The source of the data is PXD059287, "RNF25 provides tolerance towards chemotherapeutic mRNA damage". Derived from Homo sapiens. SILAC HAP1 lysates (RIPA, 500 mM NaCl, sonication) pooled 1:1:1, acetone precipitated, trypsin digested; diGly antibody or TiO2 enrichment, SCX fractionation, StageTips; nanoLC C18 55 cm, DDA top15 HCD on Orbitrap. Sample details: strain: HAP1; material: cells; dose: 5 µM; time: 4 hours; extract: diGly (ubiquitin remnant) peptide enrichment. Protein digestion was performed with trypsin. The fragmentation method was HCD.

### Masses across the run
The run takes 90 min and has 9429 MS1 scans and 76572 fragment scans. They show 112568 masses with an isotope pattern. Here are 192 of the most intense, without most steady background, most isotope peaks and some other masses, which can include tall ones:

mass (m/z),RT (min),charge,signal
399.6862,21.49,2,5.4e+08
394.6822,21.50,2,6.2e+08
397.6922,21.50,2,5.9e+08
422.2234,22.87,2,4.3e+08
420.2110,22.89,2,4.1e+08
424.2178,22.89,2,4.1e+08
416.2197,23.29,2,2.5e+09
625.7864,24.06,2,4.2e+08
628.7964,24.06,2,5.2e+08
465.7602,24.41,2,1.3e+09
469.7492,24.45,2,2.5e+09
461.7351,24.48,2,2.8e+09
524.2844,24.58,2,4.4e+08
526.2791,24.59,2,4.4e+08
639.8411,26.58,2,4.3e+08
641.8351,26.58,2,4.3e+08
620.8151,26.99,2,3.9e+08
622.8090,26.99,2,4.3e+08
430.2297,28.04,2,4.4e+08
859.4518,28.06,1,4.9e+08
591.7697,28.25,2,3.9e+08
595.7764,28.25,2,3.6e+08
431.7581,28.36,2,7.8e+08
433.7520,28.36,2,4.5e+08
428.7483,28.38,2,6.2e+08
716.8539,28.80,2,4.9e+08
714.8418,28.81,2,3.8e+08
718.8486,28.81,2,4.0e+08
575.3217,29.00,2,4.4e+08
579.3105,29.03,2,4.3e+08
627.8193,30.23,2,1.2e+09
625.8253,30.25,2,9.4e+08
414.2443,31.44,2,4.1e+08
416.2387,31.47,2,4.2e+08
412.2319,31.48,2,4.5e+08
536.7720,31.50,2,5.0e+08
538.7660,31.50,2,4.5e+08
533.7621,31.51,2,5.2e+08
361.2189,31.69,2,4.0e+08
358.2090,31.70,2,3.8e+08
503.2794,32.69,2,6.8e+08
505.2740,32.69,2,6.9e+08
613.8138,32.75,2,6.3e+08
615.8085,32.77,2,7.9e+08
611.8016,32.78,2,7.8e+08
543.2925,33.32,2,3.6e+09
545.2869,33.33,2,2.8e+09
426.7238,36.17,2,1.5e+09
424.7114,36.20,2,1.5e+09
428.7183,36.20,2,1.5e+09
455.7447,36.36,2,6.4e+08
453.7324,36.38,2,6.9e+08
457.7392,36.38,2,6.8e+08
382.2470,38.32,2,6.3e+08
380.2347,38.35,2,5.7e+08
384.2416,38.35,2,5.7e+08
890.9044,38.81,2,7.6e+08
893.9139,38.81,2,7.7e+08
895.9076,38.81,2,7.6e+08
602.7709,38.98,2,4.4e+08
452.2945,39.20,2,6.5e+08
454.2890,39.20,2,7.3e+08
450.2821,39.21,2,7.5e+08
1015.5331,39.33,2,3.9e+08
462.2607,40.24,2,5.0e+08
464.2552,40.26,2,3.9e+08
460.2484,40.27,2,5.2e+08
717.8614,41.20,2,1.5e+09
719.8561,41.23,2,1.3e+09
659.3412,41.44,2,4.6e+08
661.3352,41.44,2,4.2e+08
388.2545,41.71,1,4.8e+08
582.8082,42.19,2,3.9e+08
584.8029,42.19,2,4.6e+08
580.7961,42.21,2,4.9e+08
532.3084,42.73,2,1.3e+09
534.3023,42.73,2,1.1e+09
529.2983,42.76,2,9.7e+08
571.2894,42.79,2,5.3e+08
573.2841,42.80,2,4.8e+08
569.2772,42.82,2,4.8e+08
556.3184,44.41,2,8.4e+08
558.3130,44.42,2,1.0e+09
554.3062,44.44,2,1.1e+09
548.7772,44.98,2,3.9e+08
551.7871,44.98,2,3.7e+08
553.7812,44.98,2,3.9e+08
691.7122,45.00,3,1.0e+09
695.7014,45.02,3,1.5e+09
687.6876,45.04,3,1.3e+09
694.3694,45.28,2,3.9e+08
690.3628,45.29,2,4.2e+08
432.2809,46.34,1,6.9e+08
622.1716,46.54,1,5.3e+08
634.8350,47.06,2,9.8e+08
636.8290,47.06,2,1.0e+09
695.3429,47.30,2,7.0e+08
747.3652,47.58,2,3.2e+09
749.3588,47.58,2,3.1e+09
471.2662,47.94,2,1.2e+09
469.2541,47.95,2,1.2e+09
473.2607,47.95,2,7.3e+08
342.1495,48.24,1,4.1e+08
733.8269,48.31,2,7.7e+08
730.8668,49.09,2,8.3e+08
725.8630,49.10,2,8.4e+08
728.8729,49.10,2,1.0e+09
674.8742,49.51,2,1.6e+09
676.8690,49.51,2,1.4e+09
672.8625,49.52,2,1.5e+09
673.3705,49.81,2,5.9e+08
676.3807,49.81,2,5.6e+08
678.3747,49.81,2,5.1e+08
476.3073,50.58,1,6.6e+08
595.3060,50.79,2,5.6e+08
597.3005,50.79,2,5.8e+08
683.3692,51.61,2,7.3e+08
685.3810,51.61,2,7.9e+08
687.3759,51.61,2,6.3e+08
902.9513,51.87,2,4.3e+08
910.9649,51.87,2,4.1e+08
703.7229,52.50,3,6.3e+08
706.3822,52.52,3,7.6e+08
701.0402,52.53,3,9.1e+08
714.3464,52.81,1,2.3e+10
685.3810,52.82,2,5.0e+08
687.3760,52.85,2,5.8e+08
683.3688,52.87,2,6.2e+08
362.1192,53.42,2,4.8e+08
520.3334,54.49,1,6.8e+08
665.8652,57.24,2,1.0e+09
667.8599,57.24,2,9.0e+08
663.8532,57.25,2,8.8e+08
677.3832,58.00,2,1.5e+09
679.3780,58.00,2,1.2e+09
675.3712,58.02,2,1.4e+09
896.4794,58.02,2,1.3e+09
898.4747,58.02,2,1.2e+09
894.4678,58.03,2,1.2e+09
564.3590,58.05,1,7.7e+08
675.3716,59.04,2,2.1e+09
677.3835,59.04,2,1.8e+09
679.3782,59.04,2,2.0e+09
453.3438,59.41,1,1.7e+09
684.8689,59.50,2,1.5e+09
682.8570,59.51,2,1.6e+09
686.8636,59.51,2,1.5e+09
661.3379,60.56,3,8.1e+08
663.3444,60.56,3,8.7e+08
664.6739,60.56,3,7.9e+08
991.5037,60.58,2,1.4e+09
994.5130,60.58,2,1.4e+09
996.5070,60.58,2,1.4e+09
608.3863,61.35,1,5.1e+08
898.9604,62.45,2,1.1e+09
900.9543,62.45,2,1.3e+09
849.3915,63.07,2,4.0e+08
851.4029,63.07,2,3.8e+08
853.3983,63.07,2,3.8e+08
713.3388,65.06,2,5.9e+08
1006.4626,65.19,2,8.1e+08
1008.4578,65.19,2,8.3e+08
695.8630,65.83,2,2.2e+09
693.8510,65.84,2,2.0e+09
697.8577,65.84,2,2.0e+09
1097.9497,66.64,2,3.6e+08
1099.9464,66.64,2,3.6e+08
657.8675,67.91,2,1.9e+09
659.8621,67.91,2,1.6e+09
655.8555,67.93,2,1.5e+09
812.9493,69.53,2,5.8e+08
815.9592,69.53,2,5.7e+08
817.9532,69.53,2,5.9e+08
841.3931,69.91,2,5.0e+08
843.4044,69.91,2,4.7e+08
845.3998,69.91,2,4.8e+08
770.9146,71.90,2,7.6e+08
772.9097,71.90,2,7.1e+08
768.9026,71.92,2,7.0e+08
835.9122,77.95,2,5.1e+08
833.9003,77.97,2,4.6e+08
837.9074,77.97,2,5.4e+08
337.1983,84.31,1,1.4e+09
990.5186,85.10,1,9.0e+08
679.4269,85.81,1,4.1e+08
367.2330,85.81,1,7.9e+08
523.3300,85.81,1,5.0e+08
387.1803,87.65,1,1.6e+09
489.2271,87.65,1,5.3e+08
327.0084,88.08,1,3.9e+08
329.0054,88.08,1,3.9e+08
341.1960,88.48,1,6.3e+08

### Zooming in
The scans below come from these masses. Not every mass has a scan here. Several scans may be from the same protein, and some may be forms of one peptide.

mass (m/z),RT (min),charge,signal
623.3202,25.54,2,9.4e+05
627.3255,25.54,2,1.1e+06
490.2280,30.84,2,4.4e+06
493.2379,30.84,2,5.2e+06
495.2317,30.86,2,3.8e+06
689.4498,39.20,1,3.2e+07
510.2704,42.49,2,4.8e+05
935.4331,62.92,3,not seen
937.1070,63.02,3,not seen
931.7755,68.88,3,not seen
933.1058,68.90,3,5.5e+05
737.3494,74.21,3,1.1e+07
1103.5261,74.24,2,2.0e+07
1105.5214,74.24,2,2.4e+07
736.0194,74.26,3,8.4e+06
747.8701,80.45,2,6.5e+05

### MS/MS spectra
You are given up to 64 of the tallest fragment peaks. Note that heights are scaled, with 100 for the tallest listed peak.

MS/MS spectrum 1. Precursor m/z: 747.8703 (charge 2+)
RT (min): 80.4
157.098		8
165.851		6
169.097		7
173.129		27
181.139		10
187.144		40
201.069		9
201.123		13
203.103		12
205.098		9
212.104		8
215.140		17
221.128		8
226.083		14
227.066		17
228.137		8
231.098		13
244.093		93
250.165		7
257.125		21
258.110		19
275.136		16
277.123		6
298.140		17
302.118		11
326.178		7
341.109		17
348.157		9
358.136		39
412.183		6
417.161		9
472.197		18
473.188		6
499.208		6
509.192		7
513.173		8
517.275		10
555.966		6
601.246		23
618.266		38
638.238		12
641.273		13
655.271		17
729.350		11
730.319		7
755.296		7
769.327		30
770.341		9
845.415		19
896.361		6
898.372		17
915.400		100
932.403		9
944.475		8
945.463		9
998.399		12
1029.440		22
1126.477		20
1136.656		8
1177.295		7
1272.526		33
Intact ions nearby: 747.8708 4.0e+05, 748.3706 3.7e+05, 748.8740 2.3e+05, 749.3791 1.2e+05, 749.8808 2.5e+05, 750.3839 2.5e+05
Rank 1: no reliable match

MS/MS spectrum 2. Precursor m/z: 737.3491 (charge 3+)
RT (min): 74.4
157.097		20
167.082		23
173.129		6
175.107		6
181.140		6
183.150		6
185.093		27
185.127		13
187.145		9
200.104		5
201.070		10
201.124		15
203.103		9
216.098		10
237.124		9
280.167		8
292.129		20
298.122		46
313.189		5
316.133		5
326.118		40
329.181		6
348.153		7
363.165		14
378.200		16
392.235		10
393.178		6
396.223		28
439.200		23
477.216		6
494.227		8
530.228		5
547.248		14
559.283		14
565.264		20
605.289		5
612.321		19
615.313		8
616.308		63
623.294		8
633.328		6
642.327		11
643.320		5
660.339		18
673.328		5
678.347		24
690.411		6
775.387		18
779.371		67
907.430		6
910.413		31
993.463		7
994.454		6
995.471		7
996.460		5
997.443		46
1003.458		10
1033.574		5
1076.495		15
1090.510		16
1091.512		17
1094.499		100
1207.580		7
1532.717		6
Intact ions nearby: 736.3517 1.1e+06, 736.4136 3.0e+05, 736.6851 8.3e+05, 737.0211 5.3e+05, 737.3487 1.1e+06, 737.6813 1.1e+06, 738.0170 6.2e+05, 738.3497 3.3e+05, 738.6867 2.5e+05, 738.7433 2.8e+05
Rank 1: TTYQALPC[+125.0477]LPSMYGYPNR[+10.0083]
Probability correct: 90%
Protein: Coatomer subunit alpha (COPA, P53621)
Ion assignments: y1 at 185.127, y3 at 396.223, y4 at 559.283, y5 at 616.308, y6 at 779.371, y7 at 910.413, y8 at 997.443, y9 at 1094.499, y10 at 1207.580, b2 at 203.103, b4 at 494.227, b5 at 565.264, b6 at 678.347, b8 at 1003.458, y9-H2O at 1076.495, y16-H2O++ at 995.471, b2-H2O at 185.093, b3-H2O at 348.153, b5-H2O at 547.248, b6-H2O at 660.339, a2 at 175.107, internal QA at 200.104, internal YQ at 292.129, internal PC[+125.0477]-CO at 298.122, internal QAL at 313.189, internal PSM at 316.133, internal PC[+125.0477] at 326.118, internal YQA at 363.165, internal TYQ at 393.178, internal LPC[+125.0477] at 439.200

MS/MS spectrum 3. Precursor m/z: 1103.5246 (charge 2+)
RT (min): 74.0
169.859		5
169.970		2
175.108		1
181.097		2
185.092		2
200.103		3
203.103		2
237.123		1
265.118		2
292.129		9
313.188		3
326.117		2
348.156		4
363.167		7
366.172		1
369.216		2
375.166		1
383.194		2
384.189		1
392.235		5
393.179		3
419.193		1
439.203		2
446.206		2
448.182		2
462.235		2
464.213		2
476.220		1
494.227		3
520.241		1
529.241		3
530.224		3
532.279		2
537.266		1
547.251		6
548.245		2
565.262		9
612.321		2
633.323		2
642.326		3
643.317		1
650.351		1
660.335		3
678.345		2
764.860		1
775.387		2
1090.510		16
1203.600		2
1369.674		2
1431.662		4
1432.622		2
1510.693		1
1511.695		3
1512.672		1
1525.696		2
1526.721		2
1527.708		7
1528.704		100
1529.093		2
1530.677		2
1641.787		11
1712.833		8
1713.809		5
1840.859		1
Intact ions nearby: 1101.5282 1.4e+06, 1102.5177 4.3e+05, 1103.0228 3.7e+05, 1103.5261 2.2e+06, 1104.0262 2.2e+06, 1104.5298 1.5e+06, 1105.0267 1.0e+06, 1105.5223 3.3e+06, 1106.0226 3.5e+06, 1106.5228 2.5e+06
Relative to scan 2, this peptide measures about 3.99 Da lighter. The peaks in common include scan 2's b2, b4, b5 and b6. Shifted by that mass: scan 2's y3 to 392.235, y5 to 612.321, y9 to 1090.510, y10 to 1203.600.
Rank 1: TTYQALPC[+125.0477]LPSMYGYPNR[+6.0201]
Probability correct: 90%
Protein: Coatomer subunit alpha (COPA, P53621)
Ion assignments: y3 at 392.235, y5 at 612.321, y9 at 1090.510, y10 at 1203.600, y12 at 1528.704, y12++ at 764.860, y13 at 1641.787, y14 at 1712.833, y15 at 1840.859, b2 at 203.103, b3 at 366.172, b4 at 494.227, b5 at 565.262, b6 at 678.345, b7 at 775.387, b12 at 1431.662, y12-H2O at 1510.693, y12-NH3 at 1511.695, b2-H2O at 185.092, b3-H2O at 348.156, b4-H2O at 476.220, b5-H2O at 547.251, b5-NH3 at 548.245, b6-H2O at 660.335, a2 at 175.108, a5 at 537.266, a6 at 650.351, internal QA at 200.103, internal TY-CO at 237.123, internal TY at 265.118, internal YQ at 292.129, internal QAL at 313.188, internal PC[+125.0477] at 326.117, internal YQA at 363.167, internal YPN at 375.166, internal TYQ at 393.179, internal LPC[+125.0477] at 439.203, internal TYQA at 464.213

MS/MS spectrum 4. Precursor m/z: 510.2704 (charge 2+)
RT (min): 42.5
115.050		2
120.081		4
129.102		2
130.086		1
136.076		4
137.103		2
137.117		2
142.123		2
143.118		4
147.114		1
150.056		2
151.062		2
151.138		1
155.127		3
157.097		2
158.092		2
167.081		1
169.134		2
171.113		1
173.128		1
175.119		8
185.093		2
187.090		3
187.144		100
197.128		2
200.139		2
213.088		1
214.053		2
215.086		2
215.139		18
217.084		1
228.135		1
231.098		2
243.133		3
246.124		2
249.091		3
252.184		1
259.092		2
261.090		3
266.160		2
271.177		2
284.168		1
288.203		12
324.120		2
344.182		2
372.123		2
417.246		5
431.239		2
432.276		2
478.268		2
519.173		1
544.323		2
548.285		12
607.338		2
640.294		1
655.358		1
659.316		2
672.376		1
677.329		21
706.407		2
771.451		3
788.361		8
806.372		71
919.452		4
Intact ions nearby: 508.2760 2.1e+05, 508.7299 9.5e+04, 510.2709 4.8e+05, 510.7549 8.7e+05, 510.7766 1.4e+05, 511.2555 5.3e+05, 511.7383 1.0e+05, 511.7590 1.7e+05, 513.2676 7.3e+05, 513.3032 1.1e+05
Rank 1: TM(+15.99)VQLFEK(+8.01)
Probability correct: 90%
Protein: Signal recognition particle receptor subunit alpha (SRPRA, P08240)
Ion assignments: y1 at 155.127, y2 at 284.168, y3 at 431.239, y4 at 544.323, y5 at 672.376, y6 at 771.451, b2 at 249.091, y1-H2O at 137.117, y2-H2O at 266.160, y5-NH3 at 655.358, b2-CH4SO at 185.093, p-CH4SO++ at 478.268, Imm-F at 120.081

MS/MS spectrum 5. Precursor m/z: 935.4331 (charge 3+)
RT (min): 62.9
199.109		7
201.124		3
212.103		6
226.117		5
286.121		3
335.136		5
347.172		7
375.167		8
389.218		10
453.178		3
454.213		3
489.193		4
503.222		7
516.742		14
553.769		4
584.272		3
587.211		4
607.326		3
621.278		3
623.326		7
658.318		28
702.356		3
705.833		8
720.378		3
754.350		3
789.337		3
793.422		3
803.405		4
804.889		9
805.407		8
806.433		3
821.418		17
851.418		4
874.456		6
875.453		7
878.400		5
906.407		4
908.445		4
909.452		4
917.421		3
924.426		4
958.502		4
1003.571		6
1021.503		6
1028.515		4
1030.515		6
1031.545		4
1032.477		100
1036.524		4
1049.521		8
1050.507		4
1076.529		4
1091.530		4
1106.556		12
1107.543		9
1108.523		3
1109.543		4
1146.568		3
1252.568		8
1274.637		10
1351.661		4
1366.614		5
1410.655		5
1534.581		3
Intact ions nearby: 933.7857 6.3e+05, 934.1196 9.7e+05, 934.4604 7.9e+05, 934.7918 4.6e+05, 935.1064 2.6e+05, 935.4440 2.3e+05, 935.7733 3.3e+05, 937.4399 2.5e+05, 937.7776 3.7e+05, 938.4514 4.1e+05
Rank 1: TPPPPAM(+15.99)IPMGPAYNGYPGGYPGDVDR at M+1
Probability correct: 85%
Protein: Lipolysis-stimulated lipoprotein receptor (LSR, Q86X29)
Ion assignments: y3 at 389.218, y6 at 658.318, y8 at 878.400, y10 at 1032.477, y10++ at 516.742, y12 at 1252.568, y13 at 1366.614, b2 at 199.109, b8 at 821.418, b10 at 1049.521, b11 at 1106.556, b13 at 1274.637, y9-H2O at 917.421, b8-H2O at 803.405, internal PGG at 212.103, internal GPA at 226.117, internal PMG at 286.121, internal YNG at 335.136, internal GYPG at 375.167, internal PMGPA at 454.213, internal PPPAM(+15.99)I at 623.326

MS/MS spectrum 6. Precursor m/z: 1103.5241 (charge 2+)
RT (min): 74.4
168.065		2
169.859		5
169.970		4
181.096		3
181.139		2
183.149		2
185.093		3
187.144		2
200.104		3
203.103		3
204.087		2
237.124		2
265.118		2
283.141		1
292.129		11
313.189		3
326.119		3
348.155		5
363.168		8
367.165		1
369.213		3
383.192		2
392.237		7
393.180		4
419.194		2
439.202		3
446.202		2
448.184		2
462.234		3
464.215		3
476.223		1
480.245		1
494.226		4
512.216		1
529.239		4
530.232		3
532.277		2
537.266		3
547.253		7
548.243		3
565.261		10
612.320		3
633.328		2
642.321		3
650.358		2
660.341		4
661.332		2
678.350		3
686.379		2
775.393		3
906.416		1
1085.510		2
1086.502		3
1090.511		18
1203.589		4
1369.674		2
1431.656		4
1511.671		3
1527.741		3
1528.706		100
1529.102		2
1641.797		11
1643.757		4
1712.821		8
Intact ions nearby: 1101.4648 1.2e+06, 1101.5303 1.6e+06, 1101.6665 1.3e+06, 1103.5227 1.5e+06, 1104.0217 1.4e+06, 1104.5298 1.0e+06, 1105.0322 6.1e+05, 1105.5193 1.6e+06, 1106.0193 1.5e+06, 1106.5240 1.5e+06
The same precursor as scan 3 and at about the same time. Shared peaks include that scan's b12, y3, y5, y9, y10, y12, y13 and y14.
Rank 1: TTYQALPC[+125.0477]LPSMYGYPNR[+6.0201]
Probability correct: 90%
Protein: Coatomer subunit alpha (COPA, P53621)
Ion assignments: y1 at 181.139, y3 at 392.237, y5 at 612.320, y7 at 906.416, y9 at 1090.511, y10 at 1203.589, y12 at 1528.706, y13 at 1641.797, y14 at 1712.821, b2 at 203.103, b4 at 494.226, b5 at 565.261, b6 at 678.350, b7 at 775.393, b12 at 1431.656, y12-NH3 at 1511.671, b2-H2O at 185.093, b3-H2O at 348.155, b5-H2O at 547.253, b5-NH3 at 548.243, b6-H2O at 660.341, a5 at 537.266, internal QA at 200.104, internal TY-CO at 237.124, internal TY at 265.118, internal YQ at 292.129, internal QAL at 313.189, internal PC[+125.0477] at 326.119, internal YQA at 363.168, internal TYQ at 393.180, internal LPC[+125.0477] at 439.202, internal TYQA at 464.215

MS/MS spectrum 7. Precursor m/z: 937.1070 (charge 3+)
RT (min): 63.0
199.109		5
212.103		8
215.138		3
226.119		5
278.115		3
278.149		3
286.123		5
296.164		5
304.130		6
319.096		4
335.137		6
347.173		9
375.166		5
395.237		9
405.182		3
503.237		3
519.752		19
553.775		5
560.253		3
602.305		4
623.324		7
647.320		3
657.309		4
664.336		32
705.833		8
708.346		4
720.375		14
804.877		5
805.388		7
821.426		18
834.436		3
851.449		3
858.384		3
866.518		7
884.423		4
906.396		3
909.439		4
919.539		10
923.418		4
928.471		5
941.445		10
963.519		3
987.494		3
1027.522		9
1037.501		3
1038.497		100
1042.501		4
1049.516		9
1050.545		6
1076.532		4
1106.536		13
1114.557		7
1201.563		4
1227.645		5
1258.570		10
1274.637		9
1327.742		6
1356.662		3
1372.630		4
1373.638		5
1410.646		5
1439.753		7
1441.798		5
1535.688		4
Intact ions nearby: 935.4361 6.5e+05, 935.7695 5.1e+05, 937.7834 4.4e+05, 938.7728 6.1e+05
Rank 1: TPPPPAM(+15.99)IPMGPAYNGYPGGYPGDVDR(+6.02)
Probability correct: 98%
Protein: Lipolysis-stimulated lipoprotein receptor (LSR, Q86X29)
Ion assignments: y3 at 395.237, y6 at 664.336, y8 at 884.423, y9 at 941.445, y10 at 1038.497, y10++ at 519.752, y11 at 1201.563, y12 at 1258.570, y13 at 1372.630, y14 at 1535.688, b2 at 199.109, b3 at 296.164, b7 at 708.346, b8 at 821.426, b10 at 1049.516, b11 at 1106.536, b13 at 1274.637, y6-NH3 at 647.320, y9-H2O at 923.418, y20-H2O++ at 1042.501, b3-H2O at 278.149, internal PGG at 212.103, internal GPA at 226.119, internal YN at 278.115, internal PMG at 286.123, internal YNG at 335.137, internal GYPG at 375.166, internal PPPAM(+15.99)I at 623.324, internal PAM(+15.99)IPM at 657.309, y13 M+1 at 1373.638

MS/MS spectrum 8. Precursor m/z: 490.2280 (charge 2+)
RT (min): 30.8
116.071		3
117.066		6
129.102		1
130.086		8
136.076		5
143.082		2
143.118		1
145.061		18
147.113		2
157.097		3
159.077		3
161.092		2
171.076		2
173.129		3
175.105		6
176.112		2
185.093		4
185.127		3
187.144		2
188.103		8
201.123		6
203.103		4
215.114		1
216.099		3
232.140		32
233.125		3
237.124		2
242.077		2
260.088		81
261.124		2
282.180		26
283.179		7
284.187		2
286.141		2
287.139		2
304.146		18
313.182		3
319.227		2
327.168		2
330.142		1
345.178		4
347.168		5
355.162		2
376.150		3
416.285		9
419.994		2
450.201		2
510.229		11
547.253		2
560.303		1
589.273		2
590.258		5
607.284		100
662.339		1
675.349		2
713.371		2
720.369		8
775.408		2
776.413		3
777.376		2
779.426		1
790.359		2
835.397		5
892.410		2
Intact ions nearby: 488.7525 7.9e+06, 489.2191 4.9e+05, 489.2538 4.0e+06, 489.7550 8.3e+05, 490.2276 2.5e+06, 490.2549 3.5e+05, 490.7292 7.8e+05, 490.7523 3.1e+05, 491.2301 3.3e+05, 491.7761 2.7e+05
Rank 1: SGDLPYDGR
Probability correct: 99%
Protein: Lipolysis-stimulated lipoprotein receptor (LSR, Q86X29)
Ion assignments: y2 at 232.140, y3 at 347.168, y4 at 510.229, y5 at 607.284, y5++ at 304.146, y6 at 720.369, y7 at 835.397, y8 at 892.410, b2 at 145.061, b3 at 260.088, y2-NH3 at 215.114, y3-NH3 at 330.142, y5-H2O at 589.273, y5-NH3 at 590.258, b3-H2O at 242.077, b4-H2O at 355.162, a2 at 117.066, internal PY at 261.124, internal GDL at 286.141, internal PYD at 376.150, Imm-Y at 136.076

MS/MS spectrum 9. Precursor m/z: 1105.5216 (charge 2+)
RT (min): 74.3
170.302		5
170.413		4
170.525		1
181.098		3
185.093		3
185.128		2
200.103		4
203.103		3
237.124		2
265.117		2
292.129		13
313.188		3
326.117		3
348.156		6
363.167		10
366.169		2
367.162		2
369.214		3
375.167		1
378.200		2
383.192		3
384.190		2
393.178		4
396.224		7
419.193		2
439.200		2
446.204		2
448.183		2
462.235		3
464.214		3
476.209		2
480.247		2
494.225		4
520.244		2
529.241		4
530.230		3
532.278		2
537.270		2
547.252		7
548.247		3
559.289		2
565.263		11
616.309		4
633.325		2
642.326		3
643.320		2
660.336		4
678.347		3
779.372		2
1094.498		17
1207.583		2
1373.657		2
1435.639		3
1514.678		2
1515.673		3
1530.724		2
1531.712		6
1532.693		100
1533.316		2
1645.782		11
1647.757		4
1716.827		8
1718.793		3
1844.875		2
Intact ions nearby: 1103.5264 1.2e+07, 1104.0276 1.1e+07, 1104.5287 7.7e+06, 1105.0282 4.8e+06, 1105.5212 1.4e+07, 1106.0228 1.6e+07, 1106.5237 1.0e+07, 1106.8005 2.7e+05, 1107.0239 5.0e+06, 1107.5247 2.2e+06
The same neutral mass as scan 2, in a different charge state and at about the same time. Recurring here: that scan's b6, y1, y3, y4, y5, y6, y9 and y10.
Rank 1: TTYQALPC[+125.0477]LPSMYGYPNR[+10.0083]
Probability correct: 90%
Protein: Coatomer subunit alpha (COPA, P53621)
Ion assignments: y1 at 185.128, y3 at 396.224, y4 at 559.289, y5 at 616.309, y6 at 779.372, y9 at 1094.498, y10 at 1207.583, y11 at 1435.639, y12 at 1532.693, y13 at 1645.782, y14 at 1716.827, y15 at 1844.875, b2 at 203.103, b3 at 366.169, b4 at 494.225, b5 at 565.263, b6 at 678.347, y12-H2O at 1514.678, y12-NH3 at 1515.673, b2-H2O at 185.093, b3-H2O at 348.156, b5-H2O at 547.252, b6-H2O at 660.336, a5 at 537.270, internal QA at 200.103, internal TY-CO at 237.124, internal TY at 265.117, internal YQ at 292.129, internal QAL at 313.188, internal PC[+125.0477] at 326.117, internal YQA at 363.167, internal YPN at 375.167, internal TYQ at 393.178, internal LPC[+125.0477] at 439.200, internal TYQA at 464.214

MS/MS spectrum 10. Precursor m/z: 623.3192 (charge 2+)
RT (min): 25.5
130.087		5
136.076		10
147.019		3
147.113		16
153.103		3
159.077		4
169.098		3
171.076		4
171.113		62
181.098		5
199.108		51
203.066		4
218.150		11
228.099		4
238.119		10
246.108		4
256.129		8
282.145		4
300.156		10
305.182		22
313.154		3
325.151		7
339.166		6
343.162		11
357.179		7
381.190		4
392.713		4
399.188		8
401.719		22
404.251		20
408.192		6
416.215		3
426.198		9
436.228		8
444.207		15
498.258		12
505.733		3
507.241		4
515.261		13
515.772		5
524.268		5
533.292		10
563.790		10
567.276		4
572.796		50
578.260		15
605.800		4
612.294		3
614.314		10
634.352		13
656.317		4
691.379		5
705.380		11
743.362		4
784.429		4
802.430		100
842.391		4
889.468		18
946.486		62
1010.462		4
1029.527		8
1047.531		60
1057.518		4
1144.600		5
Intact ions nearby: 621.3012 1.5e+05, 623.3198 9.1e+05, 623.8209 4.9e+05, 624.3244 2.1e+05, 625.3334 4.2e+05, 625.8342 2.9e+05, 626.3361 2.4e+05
Rank 1: TPTGSPATEVSAK
Probability correct: 99%
Protein: Lysine-specific demethylase 2B (KDM2B, Q8NHM5)
Ion assignments: y1 at 147.113, y2 at 218.150, y3 at 305.182, y4 at 404.251, y5 at 533.292, y7 at 705.380, y8 at 802.430, y8++ at 401.719, y9 at 889.468, y10 at 946.486, y11 at 1047.531, y11++ at 524.268, y12 at 1144.600, y12++ at 572.796, b2 at 199.108, b3 at 300.156, b4 at 357.179, b5 at 444.207, b7 at 612.294, b9 at 842.391, y1-NH3 at 130.087, y8-H2O at 784.429, y8-H2O++ at 392.713, y9-H2O++ at 436.228, y11-H2O at 1029.527, y11-H2O++ at 515.261, y12-H2O++ at 563.790, b2-H2O at 181.098, b3-H2O at 282.145, b4-H2O at 339.166, b5-H2O at 426.198, a2 at 171.113, a5 at 416.215, p-H2O++ at 614.314, internal TG at 159.077, internal PA at 169.098, internal TGS-H2O at 228.099, internal PTG-H2O at 238.119, internal TGS at 246.108, internal PTG at 256.129, internal GSPA at 313.154, internal PTGS at 343.162, internal PATE at 399.188, internal PATEV at 498.258

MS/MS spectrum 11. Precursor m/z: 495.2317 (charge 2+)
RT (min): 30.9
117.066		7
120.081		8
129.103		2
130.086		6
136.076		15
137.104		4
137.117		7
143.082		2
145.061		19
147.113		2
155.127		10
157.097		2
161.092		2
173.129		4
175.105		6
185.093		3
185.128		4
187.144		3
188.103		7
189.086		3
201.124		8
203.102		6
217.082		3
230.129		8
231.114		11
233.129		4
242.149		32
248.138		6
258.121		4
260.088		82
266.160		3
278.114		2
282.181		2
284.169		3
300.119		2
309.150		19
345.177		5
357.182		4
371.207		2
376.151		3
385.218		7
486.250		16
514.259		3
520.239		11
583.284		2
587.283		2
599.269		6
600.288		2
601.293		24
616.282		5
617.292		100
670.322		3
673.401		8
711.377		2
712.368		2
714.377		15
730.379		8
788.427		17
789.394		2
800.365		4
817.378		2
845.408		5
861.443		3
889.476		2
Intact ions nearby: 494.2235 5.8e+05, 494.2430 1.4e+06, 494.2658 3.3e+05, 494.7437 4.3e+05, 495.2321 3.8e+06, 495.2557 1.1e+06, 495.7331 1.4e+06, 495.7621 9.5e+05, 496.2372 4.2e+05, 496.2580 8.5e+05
Compared with scan 8, the neutral mass is about 10.01 Da heavier. Recurring here: scan 8's b2 and b3. Moved by the same mass, divided by the ion's charge: that scan's y2 to 242.149, y4 to 520.239, y5 to 617.292, y5++ to 309.150, y6 to 730.379.
Rank 1: SGDLPYDGR(+10.01)
Probability correct: 99%
Protein: Lipolysis-stimulated lipoprotein receptor (LSR, Q86X29)
Ion assignments: y1 at 185.128, y2 at 242.149, y4 at 520.239, y5 at 617.292, y5++ at 309.150, y6 at 730.379, y7 at 845.408, b2 at 145.061, b3 at 260.088, y6-H2O at 712.368, a2 at 117.066, internal PYD at 376.151, Imm-Y at 136.076

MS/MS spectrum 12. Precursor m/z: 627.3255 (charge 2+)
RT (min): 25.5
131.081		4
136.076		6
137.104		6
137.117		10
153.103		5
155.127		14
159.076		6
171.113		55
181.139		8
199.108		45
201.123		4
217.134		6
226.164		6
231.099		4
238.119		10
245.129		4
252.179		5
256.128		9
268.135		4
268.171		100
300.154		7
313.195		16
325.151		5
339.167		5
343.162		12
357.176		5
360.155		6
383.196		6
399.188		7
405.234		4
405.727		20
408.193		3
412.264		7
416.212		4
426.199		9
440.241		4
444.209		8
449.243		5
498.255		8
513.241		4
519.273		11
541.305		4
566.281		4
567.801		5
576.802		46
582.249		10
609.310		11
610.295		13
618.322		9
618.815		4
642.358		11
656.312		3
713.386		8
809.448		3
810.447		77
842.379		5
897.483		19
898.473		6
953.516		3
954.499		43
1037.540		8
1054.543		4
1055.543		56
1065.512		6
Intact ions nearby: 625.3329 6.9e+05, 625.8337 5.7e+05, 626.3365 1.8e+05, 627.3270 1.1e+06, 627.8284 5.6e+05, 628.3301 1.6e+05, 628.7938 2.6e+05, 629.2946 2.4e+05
Compared with scan 10, this peptide measures about 8.01 Da heavier. The peaks in common include that scan's b2, b3, b4, b5 and b9. Shifted by that mass: that scan's y1 to 155.127, y2 to 226.164, y3 to 313.195, y4 to 412.264, y5 to 541.305.
Rank 1: TPTGSPATEVSAK(+8.01)
Probability correct: 99%
Protein: Lysine-specific demethylase 2B (KDM2B, Q8NHM5)
Ion assignments: y1 at 155.127, y2 at 226.164, y3 at 313.195, y4 at 412.264, y5 at 541.305, y6 at 642.358, y7 at 713.386, y8 at 810.447, y8++ at 405.727, y9 at 897.483, y9++ at 449.243, y10 at 954.499, y11 at 1055.543, y12++ at 576.802, b2 at 199.108, b3 at 300.154, b4 at 357.176, b5 at 444.209, b9 at 842.379, y1-H2O at 137.117, y9-H2O++ at 440.241, y11-H2O at 1037.540, y11-H2O++ at 519.273, y12-H2O++ at 567.801, b4-H2O at 339.167, b5-H2O at 426.199, a2 at 171.113, a5 at 416.212, p-H2O++ at 618.322, p-NH3++ at 618.815, internal TG-CO at 131.081, internal TG at 159.076, internal TE at 231.099, internal PTG-H2O at 238.119, internal PTG at 256.128, internal PTGS at 343.162, internal PATE at 399.188, internal PATEV at 498.255

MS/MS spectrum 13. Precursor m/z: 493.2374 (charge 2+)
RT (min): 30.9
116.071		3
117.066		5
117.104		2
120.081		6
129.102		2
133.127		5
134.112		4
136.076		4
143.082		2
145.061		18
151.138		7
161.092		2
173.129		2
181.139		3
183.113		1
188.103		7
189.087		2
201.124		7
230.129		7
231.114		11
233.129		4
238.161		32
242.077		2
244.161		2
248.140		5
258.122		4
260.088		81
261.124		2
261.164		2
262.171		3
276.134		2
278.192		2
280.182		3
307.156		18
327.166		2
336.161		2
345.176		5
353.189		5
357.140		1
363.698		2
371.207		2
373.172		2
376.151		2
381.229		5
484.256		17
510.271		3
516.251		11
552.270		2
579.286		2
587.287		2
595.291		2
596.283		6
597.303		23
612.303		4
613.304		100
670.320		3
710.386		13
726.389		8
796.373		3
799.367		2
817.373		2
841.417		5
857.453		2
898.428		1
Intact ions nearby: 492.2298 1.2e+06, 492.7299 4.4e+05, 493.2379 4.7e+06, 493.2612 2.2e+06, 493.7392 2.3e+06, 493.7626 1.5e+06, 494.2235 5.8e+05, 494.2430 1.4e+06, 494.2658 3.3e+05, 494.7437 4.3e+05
Relative to scan 8, this peptide measures about 6.02 Da heavier. Shared peaks include that scan's b2 and b3. Shifted by that mass, divided by the ion's charge: scan 8's y2 to 238.161, y3 to 353.189, y4 to 516.251, y5 to 613.304, y5++ to 307.156.
Rank 1: SGDLPYDGR(+6.02)
Probability correct: 99%
Protein: Lipolysis-stimulated lipoprotein receptor (LSR, Q86X29)
Ion assignments: y1 at 181.139, y2 at 238.161, y3 at 353.189, y4 at 516.251, y5 at 613.304, y5++ at 307.156, y6 at 726.389, y6++ at 363.698, y7 at 841.417, b2 at 145.061, b3 at 260.088, b4 at 373.172, y3-NH3 at 336.161, y5-H2O at 595.291, y5-NH3 at 596.283, b3-H2O at 242.077, a2 at 117.066, a4 at 345.176, internal PY-CO at 233.129, internal PY at 261.124, internal PYD at 376.151, Imm-Y at 136.076

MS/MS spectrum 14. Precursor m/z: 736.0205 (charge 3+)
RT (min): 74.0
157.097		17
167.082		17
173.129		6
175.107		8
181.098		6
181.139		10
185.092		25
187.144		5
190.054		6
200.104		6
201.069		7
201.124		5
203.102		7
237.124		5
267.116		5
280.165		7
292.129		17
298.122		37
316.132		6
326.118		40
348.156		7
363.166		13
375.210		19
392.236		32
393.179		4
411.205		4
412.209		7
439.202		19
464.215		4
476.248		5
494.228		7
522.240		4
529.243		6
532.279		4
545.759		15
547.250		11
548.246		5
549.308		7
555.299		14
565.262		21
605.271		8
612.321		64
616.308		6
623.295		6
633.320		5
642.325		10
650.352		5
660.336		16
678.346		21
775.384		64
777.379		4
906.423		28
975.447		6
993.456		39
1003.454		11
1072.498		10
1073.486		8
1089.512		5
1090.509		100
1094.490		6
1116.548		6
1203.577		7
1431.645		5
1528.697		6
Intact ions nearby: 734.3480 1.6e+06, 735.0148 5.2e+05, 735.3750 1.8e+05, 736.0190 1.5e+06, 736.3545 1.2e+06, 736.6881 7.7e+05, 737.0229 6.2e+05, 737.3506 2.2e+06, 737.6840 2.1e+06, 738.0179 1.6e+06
Same neutral mass as scan 3, at another charge and at about the same time. The peaks in common include scan 3's b2, b4, b5, b6, y3, y5, y9 and y12.
Rank 1: TTYQALPC[+125.0477]LPSMYGYPNR[+6.0201]
Probability correct: 90%
Protein: Coatomer subunit alpha (COPA, P53621)
Ion assignments: y1 at 181.139, y3 at 392.236, y4 at 555.299, y5 at 612.321, y7 at 906.423, y8 at 993.456, y9 at 1090.509, y9++ at 545.759, y12 at 1528.697, b2 at 203.102, b4 at 494.228, b5 at 565.262, b6 at 678.346, b8 at 1003.454, b9 at 1116.548, y3-NH3 at 375.210, y8-H2O at 975.447, y9-H2O at 1072.498, y9-NH3 at 1073.486, b2-H2O at 185.092, b3-H2O at 348.156, b5-H2O at 547.250, b6-H2O at 660.336, a2 at 175.107, a6 at 650.352, internal QA at 200.104, internal YQ at 292.129, internal PC[+125.0477]-CO at 298.122, internal PSM at 316.132, internal PC[+125.0477] at 326.118, internal YQA at 363.166, internal TYQ at 393.179, internal LPC[+125.0477] at 439.202, internal TYQA at 464.215, internal YQAL at 476.248

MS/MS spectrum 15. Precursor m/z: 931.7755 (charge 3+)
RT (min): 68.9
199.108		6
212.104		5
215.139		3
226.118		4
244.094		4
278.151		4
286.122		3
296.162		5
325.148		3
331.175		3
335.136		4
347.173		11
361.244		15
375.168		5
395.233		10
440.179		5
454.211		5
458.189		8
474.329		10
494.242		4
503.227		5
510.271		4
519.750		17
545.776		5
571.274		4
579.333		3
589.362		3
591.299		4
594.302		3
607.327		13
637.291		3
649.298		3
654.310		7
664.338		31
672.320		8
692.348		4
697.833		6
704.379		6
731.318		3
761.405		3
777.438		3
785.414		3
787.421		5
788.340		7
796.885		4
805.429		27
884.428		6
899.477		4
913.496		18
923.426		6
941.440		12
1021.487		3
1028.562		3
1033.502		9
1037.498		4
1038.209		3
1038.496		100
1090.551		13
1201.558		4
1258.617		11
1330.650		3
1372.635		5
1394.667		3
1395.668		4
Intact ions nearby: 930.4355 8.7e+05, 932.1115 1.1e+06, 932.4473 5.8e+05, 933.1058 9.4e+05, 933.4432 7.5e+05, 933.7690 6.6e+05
Against scan 7, this peptide measures about 15.99 Da lighter. Recurring here: that scan's y3, y6, y8, y9, y10, y10++, y11 and y13. Moved by the same mass: that scan's b7 to 692.348, b8 to 805.429, b10 to 1033.502, b11 to 1090.551, b13 to 1258.617.
Rank 1: TPPPPAMIPMGPAYNGYPGGYPGDVDR(+6.02)
Probability correct: 99%
Protein: Lipolysis-stimulated lipoprotein receptor (LSR, Q86X29)
Ion assignments: y3 at 395.233, y4 at 510.271, y6 at 664.338, y8 at 884.428, y9 at 941.440, y10 at 1038.496, y10++ at 519.750, y11 at 1201.558, y13 at 1372.635, b2 at 199.108, b3 at 296.162, b7 at 692.348, b8 at 805.429, b10 at 1033.502, b11 at 1090.551, b13 at 1258.617, y9-H2O at 923.426, y10-NH3 at 1021.487, b3-H2O at 278.151, b8-H2O at 787.421, a8 at 777.438, internal PGG at 212.104, internal GPA at 226.118, internal PMG at 286.122, internal YNG at 335.136, internal GYPG at 375.168, internal PMGPA at 454.211, internal PPPAM at 494.242, internal PAYNG at 503.227, internal PPPPAM at 591.299, internal PPPAMI at 607.327

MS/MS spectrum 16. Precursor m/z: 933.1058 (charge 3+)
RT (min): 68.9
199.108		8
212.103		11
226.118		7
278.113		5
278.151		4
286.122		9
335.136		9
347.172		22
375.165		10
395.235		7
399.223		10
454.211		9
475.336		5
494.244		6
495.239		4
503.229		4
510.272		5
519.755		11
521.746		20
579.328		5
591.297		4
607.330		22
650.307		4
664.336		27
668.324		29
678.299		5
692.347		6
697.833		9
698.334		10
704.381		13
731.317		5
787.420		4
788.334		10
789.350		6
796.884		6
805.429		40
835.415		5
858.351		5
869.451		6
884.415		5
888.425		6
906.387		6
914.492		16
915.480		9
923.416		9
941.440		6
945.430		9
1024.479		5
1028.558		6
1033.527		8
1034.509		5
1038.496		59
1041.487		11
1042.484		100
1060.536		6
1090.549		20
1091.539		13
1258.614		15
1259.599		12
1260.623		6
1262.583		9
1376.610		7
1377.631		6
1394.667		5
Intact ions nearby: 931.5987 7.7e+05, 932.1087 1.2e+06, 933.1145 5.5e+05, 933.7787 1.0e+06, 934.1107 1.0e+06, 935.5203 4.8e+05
Relative to scan 15, this peptide measures about 3.99 Da heavier. Shared peaks include scan 15's b2, b7, b8 and b11. Shifted by that mass, divided by the ion's charge: that scan's y3 to 399.223, y6 to 668.324, y9 to 945.430, y10 to 1042.484, y10++ to 521.746.
Rank 1: TPPPPAMIPMGPAYNGYPGGYPGDVDR(+10.01)
Probability correct: 99%
Protein: Lipolysis-stimulated lipoprotein receptor (LSR, Q86X29)
Ion assignments: y3 at 399.223, y6 at 668.324, y9 at 945.430, y10 at 1042.484, y10++ at 521.746, y12 at 1262.583, y13 at 1376.610, b2 at 199.108, b7 at 692.347, b8 at 805.429, b10 at 1033.527, b11 at 1090.549, y6-H2O at 650.307, y10-H2O at 1024.479, b3-H2O at 278.151, b8-H2O at 787.420, internal PGG at 212.103, internal GPA at 226.118, internal YN at 278.113, internal PMG at 286.122, internal YNG at 335.136, internal GYPG at 375.165, internal PMGPA at 454.211, internal PPPAM at 494.244, internal PAYNG at 503.229, internal PPAMI at 510.272, internal PPPPAM at 591.297, internal PPPAMI at 607.330

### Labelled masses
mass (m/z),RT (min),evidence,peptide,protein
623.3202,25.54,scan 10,TPTGSPATEVSAK,KDM2B
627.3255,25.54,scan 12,TPTGSPATEVSAK(+8.01),KDM2B
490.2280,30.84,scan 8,SGDLPYDGR,LSR
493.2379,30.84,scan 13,SGDLPYDGR(+6.02),LSR
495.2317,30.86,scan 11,SGDLPYDGR(+10.01),LSR
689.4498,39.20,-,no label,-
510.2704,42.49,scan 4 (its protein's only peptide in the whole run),TM(+15.99)VQLFEK(+8.01),SRPRA (rests on one peptide)
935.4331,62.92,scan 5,TPPPPAM(+15.99)IPMGPAYNGYPGGYPGDVDR at M+1,LSR
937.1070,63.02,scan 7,TPPPPAM(+15.99)IPMGPAYNGYPGGYPGDVDR(+6.02),LSR
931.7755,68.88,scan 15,TPPPPAMIPMGPAYNGYPGGYPGDVDR(+6.02),LSR
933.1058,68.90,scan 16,TPPPPAMIPMGPAYNGYPGGYPGDVDR(+10.01),LSR
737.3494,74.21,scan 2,TTYQALPC[+125.0477]LPSMYGYPNR[+10.0083],COPA
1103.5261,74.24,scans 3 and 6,TTYQALPC[+125.0477]LPSMYGYPNR[+6.0201],COPA
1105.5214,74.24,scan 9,TTYQALPC[+125.0477]LPSMYGYPNR[+10.0083],COPA
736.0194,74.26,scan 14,TTYQALPC[+125.0477]LPSMYGYPNR[+6.0201],COPA
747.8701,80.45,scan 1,no label,-

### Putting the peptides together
- Scans 5, 7, 8, 11, 13, 15 and 16: 2 peptides of Lipolysis-stimulated lipoprotein receptor (LSR, Q86X29). These scans cover residues 336-362 and 581-589 of its 649 residues.